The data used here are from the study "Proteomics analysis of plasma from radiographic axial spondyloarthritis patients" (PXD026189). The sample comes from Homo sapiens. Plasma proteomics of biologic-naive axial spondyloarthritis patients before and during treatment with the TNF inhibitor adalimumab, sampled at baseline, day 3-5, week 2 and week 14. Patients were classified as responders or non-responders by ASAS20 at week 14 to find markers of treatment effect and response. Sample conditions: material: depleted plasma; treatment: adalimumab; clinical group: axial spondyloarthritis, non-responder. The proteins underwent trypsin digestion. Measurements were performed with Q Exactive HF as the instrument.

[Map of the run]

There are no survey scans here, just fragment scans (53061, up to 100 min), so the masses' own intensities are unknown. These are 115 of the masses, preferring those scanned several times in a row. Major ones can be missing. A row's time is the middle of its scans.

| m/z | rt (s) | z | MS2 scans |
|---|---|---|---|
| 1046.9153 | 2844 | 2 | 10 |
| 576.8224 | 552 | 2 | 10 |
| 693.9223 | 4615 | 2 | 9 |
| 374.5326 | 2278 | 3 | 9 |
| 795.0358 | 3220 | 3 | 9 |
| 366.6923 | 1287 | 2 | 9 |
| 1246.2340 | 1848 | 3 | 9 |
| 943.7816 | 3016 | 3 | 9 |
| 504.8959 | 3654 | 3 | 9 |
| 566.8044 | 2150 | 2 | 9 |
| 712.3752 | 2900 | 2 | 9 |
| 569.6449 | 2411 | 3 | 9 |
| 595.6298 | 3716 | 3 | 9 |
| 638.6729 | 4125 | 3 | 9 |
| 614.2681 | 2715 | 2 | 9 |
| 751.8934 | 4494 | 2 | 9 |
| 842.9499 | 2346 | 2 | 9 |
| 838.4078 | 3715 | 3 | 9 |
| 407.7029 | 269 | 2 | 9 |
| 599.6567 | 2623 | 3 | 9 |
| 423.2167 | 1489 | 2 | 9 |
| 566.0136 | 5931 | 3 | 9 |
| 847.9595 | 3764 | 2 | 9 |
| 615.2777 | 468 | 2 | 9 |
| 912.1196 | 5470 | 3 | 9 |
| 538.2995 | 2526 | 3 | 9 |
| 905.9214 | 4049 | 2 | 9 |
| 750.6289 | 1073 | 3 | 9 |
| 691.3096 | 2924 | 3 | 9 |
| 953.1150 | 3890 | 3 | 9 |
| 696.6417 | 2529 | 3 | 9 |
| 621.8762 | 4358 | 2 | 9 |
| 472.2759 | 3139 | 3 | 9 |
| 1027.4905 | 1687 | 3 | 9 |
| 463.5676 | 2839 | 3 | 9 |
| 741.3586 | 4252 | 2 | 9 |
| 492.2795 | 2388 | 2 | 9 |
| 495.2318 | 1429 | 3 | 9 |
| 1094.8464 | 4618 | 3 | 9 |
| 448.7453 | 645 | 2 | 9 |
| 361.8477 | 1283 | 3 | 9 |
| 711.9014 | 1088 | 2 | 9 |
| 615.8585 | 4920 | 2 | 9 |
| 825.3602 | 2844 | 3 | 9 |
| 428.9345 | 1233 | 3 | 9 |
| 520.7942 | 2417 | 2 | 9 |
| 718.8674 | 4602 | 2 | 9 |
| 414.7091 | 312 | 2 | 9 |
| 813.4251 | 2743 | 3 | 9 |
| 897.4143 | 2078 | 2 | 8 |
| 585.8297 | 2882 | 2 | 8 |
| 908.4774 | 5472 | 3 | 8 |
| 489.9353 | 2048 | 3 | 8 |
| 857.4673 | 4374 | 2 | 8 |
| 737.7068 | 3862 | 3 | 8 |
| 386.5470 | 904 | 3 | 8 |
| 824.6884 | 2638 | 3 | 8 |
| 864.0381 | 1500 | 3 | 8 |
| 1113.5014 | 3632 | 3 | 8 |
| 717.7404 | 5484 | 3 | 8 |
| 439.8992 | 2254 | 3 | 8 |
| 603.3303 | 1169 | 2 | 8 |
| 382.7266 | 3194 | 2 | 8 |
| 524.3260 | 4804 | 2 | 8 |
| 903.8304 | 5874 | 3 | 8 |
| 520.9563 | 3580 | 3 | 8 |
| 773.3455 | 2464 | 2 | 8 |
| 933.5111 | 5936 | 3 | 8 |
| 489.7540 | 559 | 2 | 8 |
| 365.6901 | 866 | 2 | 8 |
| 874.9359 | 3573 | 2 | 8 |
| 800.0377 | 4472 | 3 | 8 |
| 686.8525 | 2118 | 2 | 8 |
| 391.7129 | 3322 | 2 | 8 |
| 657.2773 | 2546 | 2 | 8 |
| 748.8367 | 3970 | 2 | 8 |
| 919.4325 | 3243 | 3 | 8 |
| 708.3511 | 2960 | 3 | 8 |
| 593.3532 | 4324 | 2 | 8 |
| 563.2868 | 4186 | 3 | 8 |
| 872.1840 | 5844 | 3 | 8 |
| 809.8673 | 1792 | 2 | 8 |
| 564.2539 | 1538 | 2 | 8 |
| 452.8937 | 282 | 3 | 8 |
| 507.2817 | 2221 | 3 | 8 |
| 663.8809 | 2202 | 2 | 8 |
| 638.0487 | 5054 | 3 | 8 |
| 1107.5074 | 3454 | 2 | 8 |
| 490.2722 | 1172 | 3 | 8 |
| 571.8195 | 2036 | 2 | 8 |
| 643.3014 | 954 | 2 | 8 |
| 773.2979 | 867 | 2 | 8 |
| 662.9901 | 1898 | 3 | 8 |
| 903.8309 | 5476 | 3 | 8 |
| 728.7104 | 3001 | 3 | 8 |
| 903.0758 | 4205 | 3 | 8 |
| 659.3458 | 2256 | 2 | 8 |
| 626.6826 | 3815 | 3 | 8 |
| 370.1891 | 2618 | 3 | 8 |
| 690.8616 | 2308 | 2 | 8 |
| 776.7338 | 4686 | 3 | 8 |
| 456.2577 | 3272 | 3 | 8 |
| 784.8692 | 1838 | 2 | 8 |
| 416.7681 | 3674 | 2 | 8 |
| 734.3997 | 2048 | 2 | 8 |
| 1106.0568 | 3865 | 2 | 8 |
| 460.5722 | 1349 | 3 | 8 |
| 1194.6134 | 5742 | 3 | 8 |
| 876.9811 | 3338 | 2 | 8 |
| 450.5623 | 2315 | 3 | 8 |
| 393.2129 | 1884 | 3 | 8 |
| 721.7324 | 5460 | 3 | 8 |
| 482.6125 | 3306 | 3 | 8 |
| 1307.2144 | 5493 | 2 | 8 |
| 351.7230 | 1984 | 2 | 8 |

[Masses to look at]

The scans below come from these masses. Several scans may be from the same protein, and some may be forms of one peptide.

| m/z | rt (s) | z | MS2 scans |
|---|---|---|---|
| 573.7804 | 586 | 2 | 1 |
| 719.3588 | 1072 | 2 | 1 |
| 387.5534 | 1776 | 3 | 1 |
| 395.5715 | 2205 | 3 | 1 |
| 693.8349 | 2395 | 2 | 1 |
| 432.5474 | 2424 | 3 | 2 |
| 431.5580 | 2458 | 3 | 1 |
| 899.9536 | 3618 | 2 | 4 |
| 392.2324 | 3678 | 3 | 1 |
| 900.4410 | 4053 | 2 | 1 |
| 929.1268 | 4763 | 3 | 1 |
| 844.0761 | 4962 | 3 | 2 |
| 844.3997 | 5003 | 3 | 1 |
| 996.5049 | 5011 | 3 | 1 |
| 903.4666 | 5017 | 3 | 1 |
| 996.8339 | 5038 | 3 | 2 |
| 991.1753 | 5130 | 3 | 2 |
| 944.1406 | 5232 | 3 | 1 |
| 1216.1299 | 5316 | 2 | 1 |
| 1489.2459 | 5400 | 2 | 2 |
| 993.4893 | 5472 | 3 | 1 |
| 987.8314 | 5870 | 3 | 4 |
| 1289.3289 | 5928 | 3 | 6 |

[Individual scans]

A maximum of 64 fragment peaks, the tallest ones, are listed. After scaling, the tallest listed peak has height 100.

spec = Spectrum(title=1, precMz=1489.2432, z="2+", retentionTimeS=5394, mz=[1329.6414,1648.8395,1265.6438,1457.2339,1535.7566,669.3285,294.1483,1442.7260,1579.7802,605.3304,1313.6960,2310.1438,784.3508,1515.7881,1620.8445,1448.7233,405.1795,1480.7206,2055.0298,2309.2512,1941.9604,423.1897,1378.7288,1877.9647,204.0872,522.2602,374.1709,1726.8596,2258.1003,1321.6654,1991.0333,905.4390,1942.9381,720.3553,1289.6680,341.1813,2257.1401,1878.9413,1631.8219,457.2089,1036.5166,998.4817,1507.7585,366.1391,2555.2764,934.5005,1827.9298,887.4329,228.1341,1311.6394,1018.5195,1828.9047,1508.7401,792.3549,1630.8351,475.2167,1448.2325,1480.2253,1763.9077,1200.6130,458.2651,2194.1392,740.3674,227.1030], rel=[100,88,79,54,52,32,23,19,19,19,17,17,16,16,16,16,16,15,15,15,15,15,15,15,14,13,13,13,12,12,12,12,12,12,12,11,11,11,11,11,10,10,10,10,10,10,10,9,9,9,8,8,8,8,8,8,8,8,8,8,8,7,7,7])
Peak identities:
  294.1483 y2
  423.1897 y3
  522.2602 y4
  669.3285 y5
  784.3508 y6
  998.4817 y8
  1329.6414 y11
  1442.7260 y12
  1579.7802 y13
  1726.8596 y14
  1827.9298 y15
  1941.9604 y16
  2055.0298 y17
  1321.6654 y22++
  1535.7566 b13
  1648.8395 b14
  2194.1392 b19
  2555.2764 b22
  405.1795 y3-H2O
  458.2651 y4-CH4SO
  605.3304 y5-CH4SO
  720.3553 y6-CH4SO
  1265.6438 y11-CH4SO
  1311.6394 y11-H2O
  1378.7288 y12-CH4SO
  1515.7881 y13-CH4SO
  1763.9077 y15-CH4SO
  1991.0333 y17-CH4SO
  1289.6680 y22-CH4SO++
  792.3549 b7-H2O
  905.4390 b8-H2O
  1018.5195 b9-H2O
  1630.8351 b14-H2O
  1631.8219 b14-NH3
  1507.7585 a13
  1620.8445 a14
  1457.2339 precursor-CH4SO++
  1480.2253 precursor-H2O++
  1480.7206 precursor-NH3++
  227.1030 int PE
  228.1341 int LN
  374.1709 int PEF
  475.2167 int TPEF
Best candidate: FSTPEFTILNTFHIPSFTIDFVEM[Oxidation]K
Assignment confidence: almost certain
Lower-ranked matches: none
Protein: Apolipoprotein B-100 (APOB, P04114)

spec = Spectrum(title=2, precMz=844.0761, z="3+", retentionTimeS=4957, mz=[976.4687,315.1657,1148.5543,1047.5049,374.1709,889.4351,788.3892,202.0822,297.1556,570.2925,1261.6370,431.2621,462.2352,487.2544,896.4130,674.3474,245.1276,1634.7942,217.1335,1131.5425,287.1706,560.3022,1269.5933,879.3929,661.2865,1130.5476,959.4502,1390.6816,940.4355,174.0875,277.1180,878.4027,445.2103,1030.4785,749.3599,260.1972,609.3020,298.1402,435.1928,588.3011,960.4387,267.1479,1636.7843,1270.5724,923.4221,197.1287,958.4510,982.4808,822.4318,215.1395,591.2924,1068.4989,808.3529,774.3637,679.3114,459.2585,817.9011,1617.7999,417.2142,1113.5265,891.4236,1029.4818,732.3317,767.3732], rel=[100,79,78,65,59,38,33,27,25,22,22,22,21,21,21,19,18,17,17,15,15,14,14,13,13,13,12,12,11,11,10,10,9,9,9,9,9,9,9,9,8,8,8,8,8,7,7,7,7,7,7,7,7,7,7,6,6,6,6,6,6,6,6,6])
Peak identities:
  260.1972 y2
  431.2621 y4
  560.3022 y5
  674.3474 y6
  788.3892 y7
  889.4351 y8
  976.4687 y9
  1047.5049 y10
  1148.5543 y11
  1261.6370 y12
  1390.6816 y13
  1634.7942 y15
  817.9011 y15++
  202.0822 b2
  315.1657 b3
  462.2352 b4
  609.3020 b5
  767.3732 b7
  896.4130 b8
  958.4510 y9-H2O
  959.4502 y9-NH3
  1030.4785 y10-NH3
  1130.5476 y11-H2O
  297.1556 b3-H2O
  298.1402 b3-NH3
  445.2103 b4-NH3
  591.2924 b5-H2O
  679.3114 b6-NH3
  749.3599 b7-H2O
  878.4027 b8-H2O
  879.3929 b8-NH3
  174.0875 a2
  287.1706 a3
  197.1287 int IT-H2O
  215.1395 int IT
  217.1335 int PF-CO
  245.1276 int PF
  277.1180 int FE
  374.1709 int Q[Deamidated]PF
  487.2544 int PFEI
  588.3011 int PFEIT
  1131.5425 y11-H2O isotope
Best candidate: NSLFFSAQ[Deamidated]PFEITASTNNEGNLK
Assignment confidence: almost certain
Lower-ranked matches: none
Protein: Apolipoprotein B-100 (APOB, P04114)

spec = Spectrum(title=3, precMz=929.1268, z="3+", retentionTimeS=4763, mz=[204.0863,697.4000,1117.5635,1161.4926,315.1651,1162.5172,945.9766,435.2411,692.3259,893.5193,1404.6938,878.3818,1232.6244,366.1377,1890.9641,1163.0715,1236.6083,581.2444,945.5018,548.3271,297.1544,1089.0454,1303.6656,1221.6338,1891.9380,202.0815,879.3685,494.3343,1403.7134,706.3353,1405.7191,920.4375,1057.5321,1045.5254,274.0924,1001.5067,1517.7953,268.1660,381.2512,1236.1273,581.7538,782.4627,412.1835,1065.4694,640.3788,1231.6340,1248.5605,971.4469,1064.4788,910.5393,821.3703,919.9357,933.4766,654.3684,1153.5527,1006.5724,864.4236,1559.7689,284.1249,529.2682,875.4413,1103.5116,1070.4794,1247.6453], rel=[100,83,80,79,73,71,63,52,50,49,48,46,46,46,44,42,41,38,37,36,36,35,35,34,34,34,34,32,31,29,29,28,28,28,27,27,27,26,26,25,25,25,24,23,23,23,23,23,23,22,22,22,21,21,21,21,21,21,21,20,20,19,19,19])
Peak identities:
  1232.6244 y11
  1303.6656 y12
  1404.6938 y13
  1517.7953 y14
  1890.9641 y17
  945.9766 y17++
  1045.5254 y19++
  1089.0454 y20++
  1236.1273 y22++
  202.0815 b2
  315.1651 b3
  1001.5067 y18-NH3++
  1153.5527 y21-H2O++
  297.1544 b3-H2O
Best candidate: NSLFFSAQPFEITASTNN[Deamidated]EGNLKVR
Assignment confidence: less likely
Lower-ranked matches: NSLFFSAQPFEITASTNNEGN[Deamidated]LKVR (less likely); NSLFFSAQPFEITASTN[Deamidated]NEGNLKVR (less likely)
Protein: Apolipoprotein B-100 (APOB, P04114)

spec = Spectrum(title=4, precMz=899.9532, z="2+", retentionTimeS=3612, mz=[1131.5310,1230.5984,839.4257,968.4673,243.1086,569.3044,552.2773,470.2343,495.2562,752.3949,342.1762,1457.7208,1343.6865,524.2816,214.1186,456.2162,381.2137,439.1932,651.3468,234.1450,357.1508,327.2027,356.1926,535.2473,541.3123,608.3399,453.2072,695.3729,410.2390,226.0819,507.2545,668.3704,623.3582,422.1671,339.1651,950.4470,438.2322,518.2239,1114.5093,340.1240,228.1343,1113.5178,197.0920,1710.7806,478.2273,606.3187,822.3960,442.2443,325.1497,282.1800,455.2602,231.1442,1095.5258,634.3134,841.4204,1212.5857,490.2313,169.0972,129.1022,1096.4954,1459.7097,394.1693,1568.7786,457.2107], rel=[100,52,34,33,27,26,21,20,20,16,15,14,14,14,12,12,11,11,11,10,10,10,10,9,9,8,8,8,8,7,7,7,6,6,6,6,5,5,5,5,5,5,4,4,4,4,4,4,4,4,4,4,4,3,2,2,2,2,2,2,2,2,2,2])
Peak identities:
  234.1450 y2
  381.2137 y3
  495.2562 y4
  608.3399 y5
  695.3729 y6
  752.3949 y7
  839.4257 y8
  968.4673 y9
  1131.5310 y10
  1230.5984 y11
  1343.6865 y12
  1457.7208 y13
  214.1186 b2
  342.1762 b3
  456.2162 b4
  569.3044 b5
  668.3704 b6
  129.1022 y1-H2O
  478.2273 y4-NH3
  822.3960 y8-NH3
  1113.5178 y10-H2O
  1114.5093 y10-NH3
  1212.5857 y11-H2O
  841.4204 y15-H2O++
  197.0920 b2-NH3
  325.1497 b3-NH3
  439.1932 b4-NH3
  552.2773 b5-NH3
  651.3468 b6-NH3
  541.3123 a5
  228.1343 int NL
  243.1086 int NQ
  327.2027 int NLV
  356.1926 int QNL
  357.1508 int NQN
  455.2602 int QNLV
  470.2343 int NQNL
Best candidate: VNQNLVYESGSLNFSK
Assignment confidence: almost certain
Lower-ranked matches: none
Protein: Apolipoprotein B-100 (APOB, P04114)

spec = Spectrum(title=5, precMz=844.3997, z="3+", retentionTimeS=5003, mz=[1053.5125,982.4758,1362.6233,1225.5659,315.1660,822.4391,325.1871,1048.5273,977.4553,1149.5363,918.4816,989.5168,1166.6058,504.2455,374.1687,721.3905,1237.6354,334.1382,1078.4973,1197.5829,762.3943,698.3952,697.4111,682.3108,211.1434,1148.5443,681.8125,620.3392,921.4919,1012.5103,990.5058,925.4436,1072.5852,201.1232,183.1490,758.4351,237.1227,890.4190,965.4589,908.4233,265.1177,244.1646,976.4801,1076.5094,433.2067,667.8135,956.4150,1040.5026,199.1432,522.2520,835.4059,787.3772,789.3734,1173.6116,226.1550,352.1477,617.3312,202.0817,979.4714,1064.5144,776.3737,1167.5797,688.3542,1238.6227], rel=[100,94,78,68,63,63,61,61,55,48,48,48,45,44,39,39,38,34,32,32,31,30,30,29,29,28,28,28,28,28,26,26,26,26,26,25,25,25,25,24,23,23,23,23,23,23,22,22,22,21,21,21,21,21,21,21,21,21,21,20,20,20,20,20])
Peak identities:
  789.3734 y7
  890.4190 y8
  977.4553 y9
  1149.5363 y11
  202.0817 b2
  315.1660 b3
Best candidate: NSLFFSAQ[Deamidated]PFEITASTNN[Deamidated]EGNLK
Assignment confidence: less likely
Lower-ranked matches: NSLFFSAQ[Deamidated]PFEITASTN[Deamidated]NEGNLK (less likely); NSLFFSAQ[Deamidated]PFEITASTNNEGN[Deamidated]LK (less likely); NSLFFSAQPFEITASTNN[Deamidated]EGNLK isolated at M+1 (less likely)
Protein: Apolipoprotein B-100 (APOB, P04114), if the peptide is right

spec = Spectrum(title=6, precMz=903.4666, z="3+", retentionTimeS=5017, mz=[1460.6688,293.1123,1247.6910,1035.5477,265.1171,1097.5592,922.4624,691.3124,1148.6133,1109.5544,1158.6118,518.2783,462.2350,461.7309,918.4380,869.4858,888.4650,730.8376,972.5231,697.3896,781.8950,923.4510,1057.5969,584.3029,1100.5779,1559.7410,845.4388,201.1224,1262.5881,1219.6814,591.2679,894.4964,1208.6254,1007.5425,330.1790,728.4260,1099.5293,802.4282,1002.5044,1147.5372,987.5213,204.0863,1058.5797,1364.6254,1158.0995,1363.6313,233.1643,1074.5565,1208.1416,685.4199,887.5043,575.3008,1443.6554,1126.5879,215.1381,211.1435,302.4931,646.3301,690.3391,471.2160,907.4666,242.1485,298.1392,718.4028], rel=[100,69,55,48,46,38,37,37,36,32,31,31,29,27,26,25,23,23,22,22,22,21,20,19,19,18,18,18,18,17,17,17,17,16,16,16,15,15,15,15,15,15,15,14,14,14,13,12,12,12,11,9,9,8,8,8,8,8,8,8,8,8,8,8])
Peak identities:
  575.3008 y4
  646.3301 y5
  888.4650 y7
  987.5213 y8
  802.4282 y13++
  972.5231 y16++
  1100.5779 y18++
  1158.0995 y19++
  293.1123 b2
  1363.6313 b11
  907.4666 y15-NH3++
  1460.6688 b12-H2O
  1126.5879 b19-NH3++
  265.1171 a2
  471.2160 int VDQQ
  1364.6254 b11 isotope
Best candidate: YEVDQQIQVLM[Oxidation]DKLVELAHQYK isolated at M+2
Assignment confidence: highly likely
Lower-ranked matches: none
Protein: Apolipoprotein B-100 (APOB, P04114)

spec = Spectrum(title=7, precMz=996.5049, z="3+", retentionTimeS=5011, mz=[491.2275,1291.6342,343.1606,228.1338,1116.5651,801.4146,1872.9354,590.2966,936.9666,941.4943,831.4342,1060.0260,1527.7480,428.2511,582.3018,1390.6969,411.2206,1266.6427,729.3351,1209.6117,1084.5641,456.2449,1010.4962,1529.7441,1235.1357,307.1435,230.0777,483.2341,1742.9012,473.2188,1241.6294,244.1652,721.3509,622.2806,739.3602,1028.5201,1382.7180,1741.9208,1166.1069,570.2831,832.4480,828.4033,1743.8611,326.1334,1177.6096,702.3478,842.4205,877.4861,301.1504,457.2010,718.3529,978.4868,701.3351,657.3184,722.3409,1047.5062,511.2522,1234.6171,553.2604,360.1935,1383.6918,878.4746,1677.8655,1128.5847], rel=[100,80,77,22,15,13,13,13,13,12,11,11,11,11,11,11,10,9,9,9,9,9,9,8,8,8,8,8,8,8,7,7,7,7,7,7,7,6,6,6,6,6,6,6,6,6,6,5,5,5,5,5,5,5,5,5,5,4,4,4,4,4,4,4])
Peak identities:
  307.1435 y2
  491.2275 y4
  590.2966 y5
  718.3529 y6
  831.4342 y7
  1047.5062 y9
  1291.6342 y11
  1390.6969 y12
  1527.7480 y13
  1872.9354 y16
  936.9666 y16++
  1010.4962 y17++
  1060.0260 y18++
  1116.5651 y19++
  1166.1069 y20++
  1209.6117 y21++
  1266.6427 y22++
  228.1338 b2
  343.1606 b3
  456.2449 b4
  570.2831 b5
  657.3184 b6
  473.2188 y4-H2O
  701.3351 y6-NH3
  978.4868 y17-CH4SO++
  1084.5641 y19-CH4SO++
  1177.6096 y21-CH4SO++
  326.1334 b3-NH3
  553.2604 b5-NH3
  739.3602 b7-NH3
  428.2511 a4
  230.0777 int ND
  301.1504 int NSV
  360.1935 int LVM[Oxidation]
  457.2010 int NDLN
  483.2341 int PTFH
  582.3018 int PTFHV
  702.3478 int PFTDLQ
Best candidate: LNDLNSVLVM[Oxidation]PTFHVPFTDLQVPSC[Carbamidomethyl]K
Assignment confidence: almost certain
Lower-ranked matches: none
Protein: Apolipoprotein B-100 (APOB, P04114)

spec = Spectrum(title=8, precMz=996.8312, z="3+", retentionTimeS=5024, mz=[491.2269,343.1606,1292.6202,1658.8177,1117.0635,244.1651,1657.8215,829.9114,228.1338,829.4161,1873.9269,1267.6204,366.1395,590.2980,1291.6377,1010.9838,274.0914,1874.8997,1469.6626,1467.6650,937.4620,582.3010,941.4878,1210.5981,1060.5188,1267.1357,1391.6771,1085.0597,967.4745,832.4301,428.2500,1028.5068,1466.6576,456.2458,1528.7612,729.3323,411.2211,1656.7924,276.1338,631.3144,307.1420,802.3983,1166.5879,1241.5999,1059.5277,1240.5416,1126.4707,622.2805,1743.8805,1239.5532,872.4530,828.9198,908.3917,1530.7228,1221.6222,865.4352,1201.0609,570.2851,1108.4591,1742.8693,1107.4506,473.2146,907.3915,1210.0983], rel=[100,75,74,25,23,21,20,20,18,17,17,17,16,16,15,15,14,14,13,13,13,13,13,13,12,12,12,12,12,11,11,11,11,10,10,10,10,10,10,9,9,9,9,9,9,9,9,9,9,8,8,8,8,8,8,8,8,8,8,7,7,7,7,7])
Compared with scan 7, this peptide measures about 0.98 Da heavier. The peaks in common include scan 7's b2, b3, b4, b5, y2, y4 and y5. Shifted by that mass, divided by the ion's charge: scan 7's y7 to 832.4301, y11 to 1292.6202, y12 to 1391.6771, y16 to 1873.9269, y16++ to 937.4620.
Peak identities:
  307.1420 y2
  491.2269 y4
  590.2980 y5
  832.4301 y7
  1292.6202 y11
  1391.6771 y12
  1528.7612 y13
  1873.9269 y16
  937.4620 y16++
  1010.9838 y17++
  1060.5188 y18++
  1117.0635 y19++
  1166.5879 y20++
  1210.0983 y21++
  1267.1357 y22++
  228.1338 b2
  343.1606 b3
  456.2458 b4
  570.2851 b5
  473.2146 y4-H2O
  1657.8215 y14-H2O
  1658.8177 y14-NH3
  829.4161 y14-H2O++
  829.9114 y14-NH3++
  1085.0597 y19-CH4SO++
  428.2500 a4
  582.3010 int PTFHV
  1210.5981 y21++ isotope
Best candidate: LNDLNSVLVM[Oxidation]PTFHVPFTDLQ[Deamidated]VPSC[Carbamidomethyl]K
Assignment confidence: highly likely
Lower-ranked matches: none
Protein: Apolipoprotein B-100 (APOB, P04114)

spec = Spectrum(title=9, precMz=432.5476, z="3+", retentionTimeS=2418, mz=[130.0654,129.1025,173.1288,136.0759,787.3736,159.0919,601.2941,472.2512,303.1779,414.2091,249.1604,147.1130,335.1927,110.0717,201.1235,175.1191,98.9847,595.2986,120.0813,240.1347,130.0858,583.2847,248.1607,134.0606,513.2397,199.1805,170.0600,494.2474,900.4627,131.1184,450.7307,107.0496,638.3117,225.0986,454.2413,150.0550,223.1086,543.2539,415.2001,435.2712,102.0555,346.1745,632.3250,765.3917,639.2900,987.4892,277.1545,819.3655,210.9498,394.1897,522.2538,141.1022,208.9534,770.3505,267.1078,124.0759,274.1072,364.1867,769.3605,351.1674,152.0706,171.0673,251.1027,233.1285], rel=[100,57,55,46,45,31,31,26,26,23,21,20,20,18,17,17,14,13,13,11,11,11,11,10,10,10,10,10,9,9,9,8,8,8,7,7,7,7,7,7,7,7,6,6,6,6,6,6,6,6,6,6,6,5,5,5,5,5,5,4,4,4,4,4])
Peak identities: none made
Best candidate: unassigned

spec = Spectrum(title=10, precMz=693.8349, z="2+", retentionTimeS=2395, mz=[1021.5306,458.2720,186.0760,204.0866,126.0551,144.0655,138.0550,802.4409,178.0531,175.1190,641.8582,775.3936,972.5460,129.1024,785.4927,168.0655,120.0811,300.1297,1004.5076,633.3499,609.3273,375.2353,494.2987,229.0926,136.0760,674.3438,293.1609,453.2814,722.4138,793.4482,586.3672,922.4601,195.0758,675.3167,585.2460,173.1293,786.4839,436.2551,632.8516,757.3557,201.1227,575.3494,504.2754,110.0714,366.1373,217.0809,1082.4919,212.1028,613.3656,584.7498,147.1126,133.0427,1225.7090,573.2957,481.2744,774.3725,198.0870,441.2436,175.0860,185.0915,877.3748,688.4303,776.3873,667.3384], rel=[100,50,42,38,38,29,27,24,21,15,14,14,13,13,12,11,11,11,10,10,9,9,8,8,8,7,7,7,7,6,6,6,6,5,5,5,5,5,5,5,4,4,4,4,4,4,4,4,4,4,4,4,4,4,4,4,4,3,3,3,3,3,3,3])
Peak identities:
  147.1126 y1
  494.2987 y4
  609.3273 y5
  722.4138 y6
  793.4482 y7
  229.0926 b2
  300.1297 b3
  675.3167 b6
  774.3725 b7
  129.1024 y1-H2O
  757.3557 b7-NH3
  138.0550 HexNAc fragment
  144.0655 HexNAc fragment
  168.0655 HexNAc-2H2O
  186.0760 HexNAc-H2O
  204.0866 HexNAc
  366.1373 HexHexNAc
  1021.5306 Y0
  173.1293 int VT-CO
  201.1227 int VT
  120.0811 imm(F)
Best candidate: NNALDFVT[Glycan:O-HexNAc1Hex1]K
Assignment confidence: highly likely
Lower-ranked matches: none
Protein: Apolipoprotein B-100 (APOB, P04114)

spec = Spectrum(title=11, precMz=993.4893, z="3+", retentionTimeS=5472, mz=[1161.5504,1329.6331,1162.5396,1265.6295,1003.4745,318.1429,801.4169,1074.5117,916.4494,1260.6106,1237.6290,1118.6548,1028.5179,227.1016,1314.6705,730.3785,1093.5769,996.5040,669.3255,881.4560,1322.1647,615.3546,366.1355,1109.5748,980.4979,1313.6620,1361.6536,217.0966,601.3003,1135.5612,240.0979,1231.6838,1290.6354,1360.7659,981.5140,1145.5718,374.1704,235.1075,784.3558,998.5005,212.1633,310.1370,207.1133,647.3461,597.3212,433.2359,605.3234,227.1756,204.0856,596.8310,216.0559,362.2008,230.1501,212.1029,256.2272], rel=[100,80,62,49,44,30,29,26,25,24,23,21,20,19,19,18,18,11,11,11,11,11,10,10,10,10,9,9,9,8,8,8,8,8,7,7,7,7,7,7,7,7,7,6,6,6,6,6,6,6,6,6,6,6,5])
Compared with scan 1, the neutral mass is about 0.97 Da heavier. Shared peaks include that scan's y5, y6, y8 and y11. Shifted by that mass, divided by the ion's charge: scan 1's y22++ to 1322.1647.
Peak identities:
  212.1029 y3++
  669.3255 y5
  784.3558 y6
  998.5005 y8
  1145.5718 y9
  1329.6331 y11
  1028.5179 y17++
  1135.5612 y19++
  1322.1647 y22++
  235.1075 b2
  230.1501 y2-CH4SO
  1313.6620 y22-NH3++
  217.0966 b2-H2O
  318.1429 b3-H2O
  207.1133 a2
  374.1704 int PEF
Best candidate: FSTPEFTILN[Deamidated]TFHIPSFTIDFVEM[Oxidation]K
Assignment confidence: more likely than not
Lower-ranked matches: none
Protein: Apolipoprotein B-100 (APOB, P04114), if the peptide is right

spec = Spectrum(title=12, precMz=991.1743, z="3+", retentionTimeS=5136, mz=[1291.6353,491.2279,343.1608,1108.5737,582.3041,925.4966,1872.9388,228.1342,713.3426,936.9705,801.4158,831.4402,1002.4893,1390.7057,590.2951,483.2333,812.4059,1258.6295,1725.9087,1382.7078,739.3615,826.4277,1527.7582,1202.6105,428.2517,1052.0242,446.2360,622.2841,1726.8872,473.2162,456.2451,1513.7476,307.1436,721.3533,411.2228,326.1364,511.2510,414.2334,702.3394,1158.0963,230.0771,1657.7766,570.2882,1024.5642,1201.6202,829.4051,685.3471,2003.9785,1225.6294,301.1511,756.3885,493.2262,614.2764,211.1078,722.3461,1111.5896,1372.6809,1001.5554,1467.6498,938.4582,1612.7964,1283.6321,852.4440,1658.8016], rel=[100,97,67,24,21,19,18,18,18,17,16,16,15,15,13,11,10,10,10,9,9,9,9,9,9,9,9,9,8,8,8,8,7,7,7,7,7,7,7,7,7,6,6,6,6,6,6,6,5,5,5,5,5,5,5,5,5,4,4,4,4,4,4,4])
Relative to scan 7, this peptide measures about 15.99 Da lighter. The peaks in common include scan 7's y4, y5, y7, y11, y12, y13, y16 and y16++. Shifted by that mass, divided by the ion's charge: scan 7's y17++ to 1002.4893, y18++ to 1052.0242, y19++ to 1108.5737, y20++ to 1158.0963, y21++ to 1201.6202.
Peak identities:
  307.1436 y2
  491.2279 y4
  590.2951 y5
  831.4402 y7
  1291.6353 y11
  1390.7057 y12
  1527.7582 y13
  1872.9388 y16
  936.9705 y16++
  2003.9785 y17
  1002.4893 y17++
  1052.0242 y18++
  1108.5737 y19++
  1158.0963 y20++
  1201.6202 y21++
  1258.6295 y22++
  1372.6809 y24++
  228.1342 b2
  343.1608 b3
  456.2451 b4
  570.2882 b5
  756.3885 b7
  473.2162 y4-H2O
  829.4051 y14-NH3++
  211.1078 b2-NH3
  326.1364 b3-NH3
  739.3615 b7-NH3
  852.4440 b8-NH3
  428.2517 a4
  230.0771 int ND
  301.1511 int NSV
  414.2334 int LNSV
  483.2333 int PTFH
  582.3041 int PTFHV
Best candidate: LNDLNSVLVMPTFHVPFTDLQVPSC[Carbamidomethyl]K
Assignment confidence: almost certain
Lower-ranked matches: none
Protein: Apolipoprotein B-100 (APOB, P04114)

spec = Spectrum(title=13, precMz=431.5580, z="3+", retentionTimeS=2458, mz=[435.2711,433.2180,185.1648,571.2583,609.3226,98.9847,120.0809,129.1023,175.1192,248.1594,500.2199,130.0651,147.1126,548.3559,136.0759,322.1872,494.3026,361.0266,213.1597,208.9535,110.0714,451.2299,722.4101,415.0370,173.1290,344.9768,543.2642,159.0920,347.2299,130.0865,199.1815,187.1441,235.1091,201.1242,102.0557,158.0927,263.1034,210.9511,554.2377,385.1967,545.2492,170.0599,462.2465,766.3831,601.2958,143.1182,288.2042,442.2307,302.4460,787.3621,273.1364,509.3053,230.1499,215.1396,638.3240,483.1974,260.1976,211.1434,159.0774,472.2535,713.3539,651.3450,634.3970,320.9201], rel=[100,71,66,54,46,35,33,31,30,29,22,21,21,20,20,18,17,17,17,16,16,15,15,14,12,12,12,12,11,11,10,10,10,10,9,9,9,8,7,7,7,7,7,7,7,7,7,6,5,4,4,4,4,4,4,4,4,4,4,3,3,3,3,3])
Peak identities:
  147.1126 y1
  248.1594 y2
  347.2299 y3
  494.3026 y4
  609.3226 y5
  722.4101 y6
  385.1967 b3
  500.2199 b4
  571.2583 b5
  129.1023 y1-H2O
  130.0865 y1-NH3
  230.1499 y2-H2O
  483.1974 b4-NH3
  554.2377 b5-NH3
  543.2642 a5
  120.0809 imm(F)
Best candidate: NRNN[Deamidated]ALDFVTK
Assignment confidence: more likely than not
Lower-ranked matches: N[Deamidated]RNNALDFVTK (less likely); NRN[Deamidated]NALDFVTK (less likely)
Protein: Apolipoprotein B-100 (APOB, P04114)

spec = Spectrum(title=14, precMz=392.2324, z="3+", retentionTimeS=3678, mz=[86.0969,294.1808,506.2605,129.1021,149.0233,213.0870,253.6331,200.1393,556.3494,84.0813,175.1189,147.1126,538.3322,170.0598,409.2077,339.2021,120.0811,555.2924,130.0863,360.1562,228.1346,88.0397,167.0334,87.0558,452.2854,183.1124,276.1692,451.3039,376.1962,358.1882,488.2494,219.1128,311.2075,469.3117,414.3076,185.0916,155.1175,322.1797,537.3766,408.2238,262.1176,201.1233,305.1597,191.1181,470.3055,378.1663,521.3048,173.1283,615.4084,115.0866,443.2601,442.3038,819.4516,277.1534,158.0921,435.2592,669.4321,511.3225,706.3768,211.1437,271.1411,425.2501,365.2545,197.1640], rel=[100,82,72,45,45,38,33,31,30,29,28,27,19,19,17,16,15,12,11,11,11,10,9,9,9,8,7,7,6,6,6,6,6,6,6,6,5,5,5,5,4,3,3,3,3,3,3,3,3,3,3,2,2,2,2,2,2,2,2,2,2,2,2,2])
Peak identities:
  147.1126 y1
  294.1808 y2
  409.2077 y3
  506.2605 y4
  253.6331 y4++
  706.3768 y6
  819.4516 y7
  228.1346 b2
  469.3117 b4
  556.3494 b5
  669.4321 b6
  129.1021 y1-H2O
  130.0863 y1-NH3
  276.1692 y2-H2O
  277.1534 y2-NH3
  488.2494 y4-H2O
  339.2021 b3-NH3
  451.3039 b4-H2O
  452.2854 b4-NH3
  538.3322 b5-H2O
  87.0558 a1
  200.1393 a2
  173.1283 int LS-CO
  183.1124 int LS-H2O
  185.0916 int PD-CO
  201.1233 int LS
  211.1437 int LP
  213.0870 int PD
  360.1562 int PDF
  442.3038 int LKLS
  84.0813 imm(K-NH3)
  86.0969 imm(L/I)
  88.0397 imm(D)
  120.0811 imm(F)
Best candidate: NLKLSLPDFK
Assignment confidence: almost certain
Lower-ranked matches: none
Protein: Apolipoprotein B-100 (APOB, P04114)

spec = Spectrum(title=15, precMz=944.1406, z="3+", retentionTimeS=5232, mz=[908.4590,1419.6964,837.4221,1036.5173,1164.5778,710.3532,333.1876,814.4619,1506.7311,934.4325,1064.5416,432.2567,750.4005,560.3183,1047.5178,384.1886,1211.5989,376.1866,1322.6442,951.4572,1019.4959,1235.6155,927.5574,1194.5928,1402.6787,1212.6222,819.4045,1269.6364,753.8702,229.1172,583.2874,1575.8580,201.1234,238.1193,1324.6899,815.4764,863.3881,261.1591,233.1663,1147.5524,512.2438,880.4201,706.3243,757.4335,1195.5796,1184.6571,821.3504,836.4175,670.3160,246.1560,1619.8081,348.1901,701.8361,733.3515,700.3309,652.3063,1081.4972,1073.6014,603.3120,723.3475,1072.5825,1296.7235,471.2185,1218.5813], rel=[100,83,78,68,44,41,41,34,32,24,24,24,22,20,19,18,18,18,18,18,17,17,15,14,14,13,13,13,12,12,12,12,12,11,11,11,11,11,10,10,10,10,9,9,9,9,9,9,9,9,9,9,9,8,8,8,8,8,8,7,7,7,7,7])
Peak identities:
  246.1560 y2
  333.1876 y3
  432.2567 y4
  560.3183 y5
  837.4221 y7
  908.4590 y8
  1036.5173 y9
  1164.5778 y10
  1235.6155 y11
  1322.6442 y12
  1419.6964 y13
  710.3532 y13++
  1506.7311 y14
  753.8702 y14++
  1619.8081 y15
  229.1172 b2
  376.1866 b3
  603.3120 b5
  880.4201 b7
  951.4572 b8
  1064.5416 b9
  1211.5989 b10
  1324.6899 b11
  819.4045 y7-H2O
  1019.4959 y9-NH3
  1147.5524 y10-NH3
  1218.5813 y11-NH3
  1402.6787 y13-NH3
  701.8361 y13-NH3++
  700.3309 b6-NH3
  863.3881 b7-NH3
  934.4325 b8-NH3
  1047.5178 b9-NH3
  1194.5928 b10-NH3
  201.1234 a2
  348.1901 a3
  233.1663 int FL-CO
  261.1591 int FL
  384.1886 int PSAQ
  512.2438 int PSAQQ
  583.2874 int PSAQQA
Best candidate: IDFLNNYALFLSPSAQQASW[Trp->Kynurenin]QVSAR
Assignment confidence: highly likely
Lower-ranked matches: none
Protein: Apolipoprotein B-100 (APOB, P04114)

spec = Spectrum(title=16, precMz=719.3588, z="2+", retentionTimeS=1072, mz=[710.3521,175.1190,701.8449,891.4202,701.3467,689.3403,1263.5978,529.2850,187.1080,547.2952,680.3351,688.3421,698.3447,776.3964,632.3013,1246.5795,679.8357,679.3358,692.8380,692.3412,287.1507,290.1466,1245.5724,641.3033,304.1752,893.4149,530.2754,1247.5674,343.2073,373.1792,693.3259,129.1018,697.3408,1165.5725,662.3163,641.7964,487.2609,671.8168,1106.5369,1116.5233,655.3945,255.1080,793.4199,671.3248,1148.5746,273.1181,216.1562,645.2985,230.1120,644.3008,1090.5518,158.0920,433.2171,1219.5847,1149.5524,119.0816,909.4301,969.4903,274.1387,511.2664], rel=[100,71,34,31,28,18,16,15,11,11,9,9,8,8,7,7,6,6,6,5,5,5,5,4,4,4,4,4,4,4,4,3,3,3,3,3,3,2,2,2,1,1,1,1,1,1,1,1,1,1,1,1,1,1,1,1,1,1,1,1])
Peak identities:
  175.1190 y1
  290.1466 y2
  547.2952 y4
  662.3163 y5
  304.1752 b2
  433.2171 b3
  776.3964 b6
  891.4202 b7
  1148.5746 b9
  1263.5978 b10
  632.3013 b10++
  158.0920 y1-NH3
  273.1181 y2-NH3
  529.2850 y4-H2O
  530.2754 y4-NH3
  644.3008 y5-H2O
  645.2985 y5-NH3
  1116.5233 y9-H2O
  287.1507 b2-NH3
  1245.5724 b10-H2O
  1246.5795 b10-NH3
  710.3521 precursor-H2O++
Best candidate: FRETLEDTRDR
Assignment confidence: almost certain
Lower-ranked matches: none
Protein: Apolipoprotein B-100 (APOB, P04114)

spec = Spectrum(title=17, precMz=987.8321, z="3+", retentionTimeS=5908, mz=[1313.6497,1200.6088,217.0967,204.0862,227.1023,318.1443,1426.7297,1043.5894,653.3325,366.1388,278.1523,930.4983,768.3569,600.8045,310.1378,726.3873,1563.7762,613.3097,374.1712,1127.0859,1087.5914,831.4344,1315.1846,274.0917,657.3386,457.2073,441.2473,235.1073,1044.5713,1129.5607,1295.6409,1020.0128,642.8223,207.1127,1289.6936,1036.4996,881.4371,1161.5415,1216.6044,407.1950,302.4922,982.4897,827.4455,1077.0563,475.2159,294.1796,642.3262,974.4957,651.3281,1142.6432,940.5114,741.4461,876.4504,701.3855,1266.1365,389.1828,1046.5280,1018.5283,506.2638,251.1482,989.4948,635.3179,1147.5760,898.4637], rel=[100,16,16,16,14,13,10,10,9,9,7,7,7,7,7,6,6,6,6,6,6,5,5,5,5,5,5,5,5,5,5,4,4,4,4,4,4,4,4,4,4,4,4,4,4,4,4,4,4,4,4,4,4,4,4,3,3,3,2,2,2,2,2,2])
Against scan 1, this peptide measures about 16.00 Da lighter. Moved by the same mass: scan 1's y2 to 278.1523, y3 to 407.1950, y4 to 506.2638, y5 to 653.3325, y6 to 768.3569.
Peak identities:
  278.1523 y2
  407.1950 y3
  506.2638 y4
  653.3325 y5
  768.3569 y6
  881.4371 y7
  982.4897 y8
  1129.5607 y9
  1216.6044 y10
  1313.6497 y11
  1426.7297 y12
  1563.7762 y13
  1020.0128 y17++
  1127.0859 y19++
  1200.6088 y20++
  235.1073 b2
  389.1828 y3-H2O
  635.3179 y5-H2O
  1295.6409 y11-H2O
  217.0967 b2-H2O
  318.1443 b3-H2O
  1018.5283 b9-H2O
  207.1127 a2
  227.1023 int PE
  251.1482 int HI
  374.1712 int PEF
  475.2159 int TPEF
  701.3855 int PEFTIL
Best candidate: FSTPEFTILNTFHIPSFTIDFVEMK
Assignment confidence: almost certain
Lower-ranked matches: none
Protein: Apolipoprotein B-100 (APOB, P04114)

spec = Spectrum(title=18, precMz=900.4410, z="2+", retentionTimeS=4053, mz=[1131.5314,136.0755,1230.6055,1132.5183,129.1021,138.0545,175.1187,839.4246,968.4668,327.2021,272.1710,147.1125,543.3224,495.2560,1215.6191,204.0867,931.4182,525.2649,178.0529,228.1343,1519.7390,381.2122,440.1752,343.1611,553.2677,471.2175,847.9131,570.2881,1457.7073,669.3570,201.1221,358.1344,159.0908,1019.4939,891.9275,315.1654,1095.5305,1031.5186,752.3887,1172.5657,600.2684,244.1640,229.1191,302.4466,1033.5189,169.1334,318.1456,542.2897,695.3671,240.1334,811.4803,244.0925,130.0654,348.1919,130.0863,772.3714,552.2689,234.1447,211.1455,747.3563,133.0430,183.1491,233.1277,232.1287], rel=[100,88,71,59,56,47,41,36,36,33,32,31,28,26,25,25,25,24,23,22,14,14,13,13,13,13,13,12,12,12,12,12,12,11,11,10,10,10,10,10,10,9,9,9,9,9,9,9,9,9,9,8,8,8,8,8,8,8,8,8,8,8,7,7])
Against scan 4, this peptide measures about 0.98 Da heavier. Recurring here: scan 4's y3, y4, y6, y7, y8, y9, y10 and y11. Shifted by that mass: that scan's b3 to 343.1611, b5 to 570.2881, b6 to 669.3570.
Peak identities:
  147.1125 y1
  234.1447 y2
  381.2122 y3
  495.2560 y4
  695.3671 y6
  752.3887 y7
  839.4246 y8
  968.4668 y9
  1131.5314 y10
  1230.6055 y11
  343.1611 b3
  570.2881 b5
  669.3570 b6
  129.1021 y1-H2O
  130.0863 y1-NH3
  440.1752 b4-NH3
  315.1654 a3
  542.2897 a5
  891.9275 precursor-NH3++
  201.1221 int SL
  228.1343 int NL
  244.0925 int N[Deamidated]Q
  327.2021 int NLV
  358.1344 int N[Deamidated]QN
  471.2175 int N[Deamidated]QNL
  136.0755 imm(Y)
Best candidate: VN[Deamidated]QNLVYESGSLNFSK
Assignment confidence: highly likely
Lower-ranked matches: VNQ[Deamidated]NLVYESGSLNFSK (less likely)
Protein: Apolipoprotein B-100 (APOB, P04114)

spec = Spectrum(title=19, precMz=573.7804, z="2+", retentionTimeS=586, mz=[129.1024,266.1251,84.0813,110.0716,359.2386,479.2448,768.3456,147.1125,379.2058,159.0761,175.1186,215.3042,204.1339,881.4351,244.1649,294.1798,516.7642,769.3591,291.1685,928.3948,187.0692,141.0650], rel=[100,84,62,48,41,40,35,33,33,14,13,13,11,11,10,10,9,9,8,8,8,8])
Peak identities:
  147.1125 y1
  204.1339 y2
  291.1685 y3
  479.2448 y5
  768.3456 y7
  881.4351 y8
  266.1251 b3
  379.2058 b4
  769.3591 b7
  129.1024 y1-H2O
  84.0813 imm(K-NH3)
  110.0716 imm(H)
Best candidate: AGHIAW[Dioxidation]TSSGK
Assignment confidence: highly likely
Lower-ranked matches: none
Protein: Apolipoprotein B-100 (APOB, P04114)

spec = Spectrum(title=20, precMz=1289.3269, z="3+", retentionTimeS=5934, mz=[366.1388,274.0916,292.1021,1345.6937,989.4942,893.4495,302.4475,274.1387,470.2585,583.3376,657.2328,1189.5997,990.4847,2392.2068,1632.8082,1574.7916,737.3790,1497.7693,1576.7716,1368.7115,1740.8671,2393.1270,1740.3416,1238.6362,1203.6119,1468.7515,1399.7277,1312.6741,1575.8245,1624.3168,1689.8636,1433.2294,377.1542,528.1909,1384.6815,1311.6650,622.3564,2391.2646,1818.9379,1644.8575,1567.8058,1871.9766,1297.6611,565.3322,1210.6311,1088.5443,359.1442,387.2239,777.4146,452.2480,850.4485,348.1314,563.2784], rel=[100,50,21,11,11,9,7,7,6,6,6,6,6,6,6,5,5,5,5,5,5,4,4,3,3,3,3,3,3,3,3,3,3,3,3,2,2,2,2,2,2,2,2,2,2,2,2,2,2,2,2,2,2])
Peak identities:
  622.3564 y5
  737.3790 y6
  1210.6311 y11
  1297.6611 y12
  1384.6815 y13
  1497.7693 y14
  1818.9379 y17
  1238.6362 y23++
  1368.7115 y25++
  1433.2294 y26++
  1468.7515 y27++
  1689.8636 y31++
  274.1387 b3
  387.2239 b4
  1567.8058 y29-NH3++
  1624.3168 y30-H2O++
  470.2585 b5-H2O
  583.3376 b6-H2O
Best candidate: SSVITLNTNAELFNQ[Deamidated]SDIVAHLLSSSSSVIDALQYK
Assignment confidence: about even
Lower-ranked matches: SSVITLNTNAELFN[Deamidated]QSDIVAHLLSSSSSVIDALQYK (about even)
Protein: Apolipoprotein B-100 (APOB, P04114)

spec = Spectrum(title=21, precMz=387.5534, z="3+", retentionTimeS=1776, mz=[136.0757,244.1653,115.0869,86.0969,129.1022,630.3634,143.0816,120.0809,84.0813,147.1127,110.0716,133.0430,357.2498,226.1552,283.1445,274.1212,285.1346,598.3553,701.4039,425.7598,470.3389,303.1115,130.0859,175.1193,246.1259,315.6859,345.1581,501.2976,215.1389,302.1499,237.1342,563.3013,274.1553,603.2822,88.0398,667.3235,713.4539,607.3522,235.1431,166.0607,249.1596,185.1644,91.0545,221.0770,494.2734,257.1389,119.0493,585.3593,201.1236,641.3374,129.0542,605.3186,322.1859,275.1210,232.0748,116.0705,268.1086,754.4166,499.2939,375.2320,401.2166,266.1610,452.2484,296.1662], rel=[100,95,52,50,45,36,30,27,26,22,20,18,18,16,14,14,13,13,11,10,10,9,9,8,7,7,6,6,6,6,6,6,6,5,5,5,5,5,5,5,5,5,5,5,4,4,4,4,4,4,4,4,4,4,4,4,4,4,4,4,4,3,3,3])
Peak identities:
  147.1127 y1
  244.1653 y2
  357.2498 y3
  585.3593 y5
  713.4539 y6
  425.7598 y7++
  499.2939 y8++
  129.1022 y1-H2O
  130.0859 y1-NH3
  226.1552 y2-H2O
  283.1445 a2
  257.1389 int FH-CO
  266.1610 int HK
  285.1346 int FH
  494.2734 int HKLN[Deamidated]
  84.0813 imm(K-NH3)
  86.0969 imm(L/I)
  110.0716 imm(H)
  120.0809 imm(F)
  136.0757 imm(Y)
Best candidate: YFHKLN[Deamidated]IPK
Assignment confidence: almost certain
Lower-ranked matches: none
Protein: Apolipoprotein B-100 (APOB, P04114)

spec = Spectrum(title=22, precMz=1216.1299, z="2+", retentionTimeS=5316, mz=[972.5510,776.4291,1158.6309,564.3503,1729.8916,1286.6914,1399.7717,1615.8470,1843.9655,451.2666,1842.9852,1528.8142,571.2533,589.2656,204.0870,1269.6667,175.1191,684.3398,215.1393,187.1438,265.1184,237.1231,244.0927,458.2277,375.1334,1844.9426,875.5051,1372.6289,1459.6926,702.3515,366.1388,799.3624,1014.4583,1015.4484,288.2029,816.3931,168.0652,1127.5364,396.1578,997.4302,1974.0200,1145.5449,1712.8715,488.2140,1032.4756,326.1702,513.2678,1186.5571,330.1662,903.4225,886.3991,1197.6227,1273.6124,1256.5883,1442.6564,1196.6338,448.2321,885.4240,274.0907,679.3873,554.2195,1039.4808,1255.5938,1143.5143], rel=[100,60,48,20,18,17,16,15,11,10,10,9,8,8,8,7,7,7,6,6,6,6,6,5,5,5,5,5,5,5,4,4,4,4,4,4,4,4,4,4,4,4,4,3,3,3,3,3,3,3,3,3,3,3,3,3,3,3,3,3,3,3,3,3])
Peak identities:
  175.1191 y1
  288.2029 y2
  451.2666 y3
  564.3503 y4
  776.4291 y6
  875.5051 y7
  972.5510 y8
  1158.6309 y9
  1286.6914 y10
  1399.7717 y11
  1528.8142 y12
  1615.8470 y13
  1729.8916 y14
  1842.9852 y15
  1974.0200 y16
  215.1393 b2
  330.1662 b3
  458.2277 b4
  589.2656 b5
  702.3515 b6
  816.3931 b7
  903.4225 b8
  1032.4756 b9
  1145.5449 b10
  1273.6124 b11
  1459.6926 b12
  1269.6667 y10-NH3
  1712.8715 y14-NH3
  571.2533 b5-H2O
  684.3398 b6-H2O
  799.3624 b7-NH3
  886.3991 b8-NH3
  1014.4583 b9-H2O
  1015.4484 b9-NH3
  1127.5364 b10-H2O
  1255.5938 b11-H2O
  1256.5883 b11-NH3
  1442.6564 b12-NH3
  187.1438 a2
  244.0927 int DQ
  326.1702 int PDI
  375.1334 int DQM
  488.2140 int IDQM
Best candidate: TIDQMLNSELQWPVPDIYLR
Assignment confidence: highly likely
Lower-ranked matches: none
Protein: Apolipoprotein B-100 (APOB, P04114)

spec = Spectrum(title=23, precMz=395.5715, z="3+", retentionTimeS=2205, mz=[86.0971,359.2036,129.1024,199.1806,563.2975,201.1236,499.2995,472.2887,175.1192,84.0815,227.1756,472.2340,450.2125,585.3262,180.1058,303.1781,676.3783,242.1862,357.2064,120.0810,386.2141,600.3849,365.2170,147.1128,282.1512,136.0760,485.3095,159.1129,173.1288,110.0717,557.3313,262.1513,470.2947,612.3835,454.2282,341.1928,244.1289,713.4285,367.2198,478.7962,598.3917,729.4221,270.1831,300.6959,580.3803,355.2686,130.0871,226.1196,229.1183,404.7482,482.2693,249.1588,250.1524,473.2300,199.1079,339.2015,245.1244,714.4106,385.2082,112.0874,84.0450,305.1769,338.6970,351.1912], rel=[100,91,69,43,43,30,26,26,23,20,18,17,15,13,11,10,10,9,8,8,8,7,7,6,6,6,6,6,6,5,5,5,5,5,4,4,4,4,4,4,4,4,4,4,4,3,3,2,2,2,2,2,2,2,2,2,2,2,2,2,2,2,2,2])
Peak identities:
  175.1192 y1
  262.1513 y2
  359.2036 y3
  180.1058 y3++
  472.2887 y4
  600.3849 y5
  300.6959 y5++
  478.7962 y8++
  229.1183 b2
  472.2340 b4
  585.3262 b5
  713.4285 b6
  245.1244 y2-NH3
  341.1928 y3-H2O
  339.2015 b3-H2O
  454.2282 b4-H2O
  404.7482 b7-H2O++
  201.1236 a2
  557.3313 a5
  242.1862 int LK
  244.1289 int KN[Deamidated]
  355.2686 int IKI
  470.2947 int LKN[Deamidated]I
  485.3095 int KN[Deamidated]IK
  84.0815 imm(K-NH3)
  86.0971 imm(L/I)
  112.0874 imm(R-NH3)
Best candidate: DLKN[Deamidated]IKIPSR
Assignment confidence: almost certain
Lower-ranked matches: none
Protein: Apolipoprotein B-100 (APOB, P04114)

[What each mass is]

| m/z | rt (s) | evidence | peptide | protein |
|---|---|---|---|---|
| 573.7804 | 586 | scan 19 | AGHIAW[Dioxidation]TSSGK | APOB |
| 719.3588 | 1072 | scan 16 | FRETLEDTRDR | APOB |
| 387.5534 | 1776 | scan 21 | YFHKLN[Deamidated]IPK | APOB |
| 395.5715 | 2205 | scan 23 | DLKN[Deamidated]IKIPSR | APOB |
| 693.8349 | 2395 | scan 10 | NNALDFVT[Glycan:O-HexNAc1Hex1]K | APOB |
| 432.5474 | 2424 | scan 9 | unlabelled | - |
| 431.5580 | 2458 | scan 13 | NRNN[Deamidated]ALDFVTK (site uncertain) | APOB |
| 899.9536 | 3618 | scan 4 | VNQNLVYESGSLNFSK | APOB |
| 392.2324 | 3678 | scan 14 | NLKLSLPDFK | APOB |
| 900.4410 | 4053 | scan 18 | VN[Deamidated]QNLVYESGSLNFSK (site uncertain) | APOB |
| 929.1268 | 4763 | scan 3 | NSLFFSAQPFEITASTNN[Deamidated]EGNLKVR (site uncertain) | APOB |
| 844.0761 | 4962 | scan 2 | NSLFFSAQ[Deamidated]PFEITASTNNEGNLK | APOB |
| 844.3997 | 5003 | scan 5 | NSLFFSAQ[Deamidated]PFEITASTNN[Deamidated]EGNLK (only a guess) | APOB, if the peptide is right |
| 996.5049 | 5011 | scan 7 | LNDLNSVLVM[Oxidation]PTFHVPFTDLQVPSC[Carbamidomethyl]K | APOB |
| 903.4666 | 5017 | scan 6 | YEVDQQIQVLM[Oxidation]DKLVELAHQYK isolated at M+2 | APOB |
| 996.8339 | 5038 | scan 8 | LNDLNSVLVM[Oxidation]PTFHVPFTDLQ[Deamidated]VPSC[Carbamidomethyl]K | APOB |
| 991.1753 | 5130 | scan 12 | LNDLNSVLVMPTFHVPFTDLQVPSC[Carbamidomethyl]K | APOB |
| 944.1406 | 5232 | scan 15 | IDFLNNYALFLSPSAQQASW[Trp->Kynurenin]QVSAR | APOB |
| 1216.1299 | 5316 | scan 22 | TIDQMLNSELQWPVPDIYLR | APOB |
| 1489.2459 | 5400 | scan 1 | FSTPEFTILNTFHIPSFTIDFVEM[Oxidation]K | APOB |
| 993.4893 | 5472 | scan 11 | FSTPEFTILN[Deamidated]TFHIPSFTIDFVEM[Oxidation]K (uncertain) | APOB, if the peptide is right |
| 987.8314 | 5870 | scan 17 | FSTPEFTILNTFHIPSFTIDFVEMK | APOB |
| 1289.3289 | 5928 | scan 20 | SSVITLNTNAELFNQ[Deamidated]SDIVAHLLSSSSSVIDALQYK (site uncertain) | APOB |

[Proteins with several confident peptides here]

- Scans 1, 2, 3, 4, 6, 7, 8, 10, 12, 13, 14, 15, 16, 17, 18, 19, 20, 21, 22 and 23: 16 peptides of Apolipoprotein B-100 (APOB, P04114). These scans cover residues 2348-2369, 2512-2522, 2635-2669, 2675-2694, 2889-2897, 2916-2926, 2970-2985, 3035-3059, 3068-3092, 3211-3221, 3312-3321, 3345-3380 and 3737-3762 of its 4563 residues. Scans 5 and 11 may belong here too.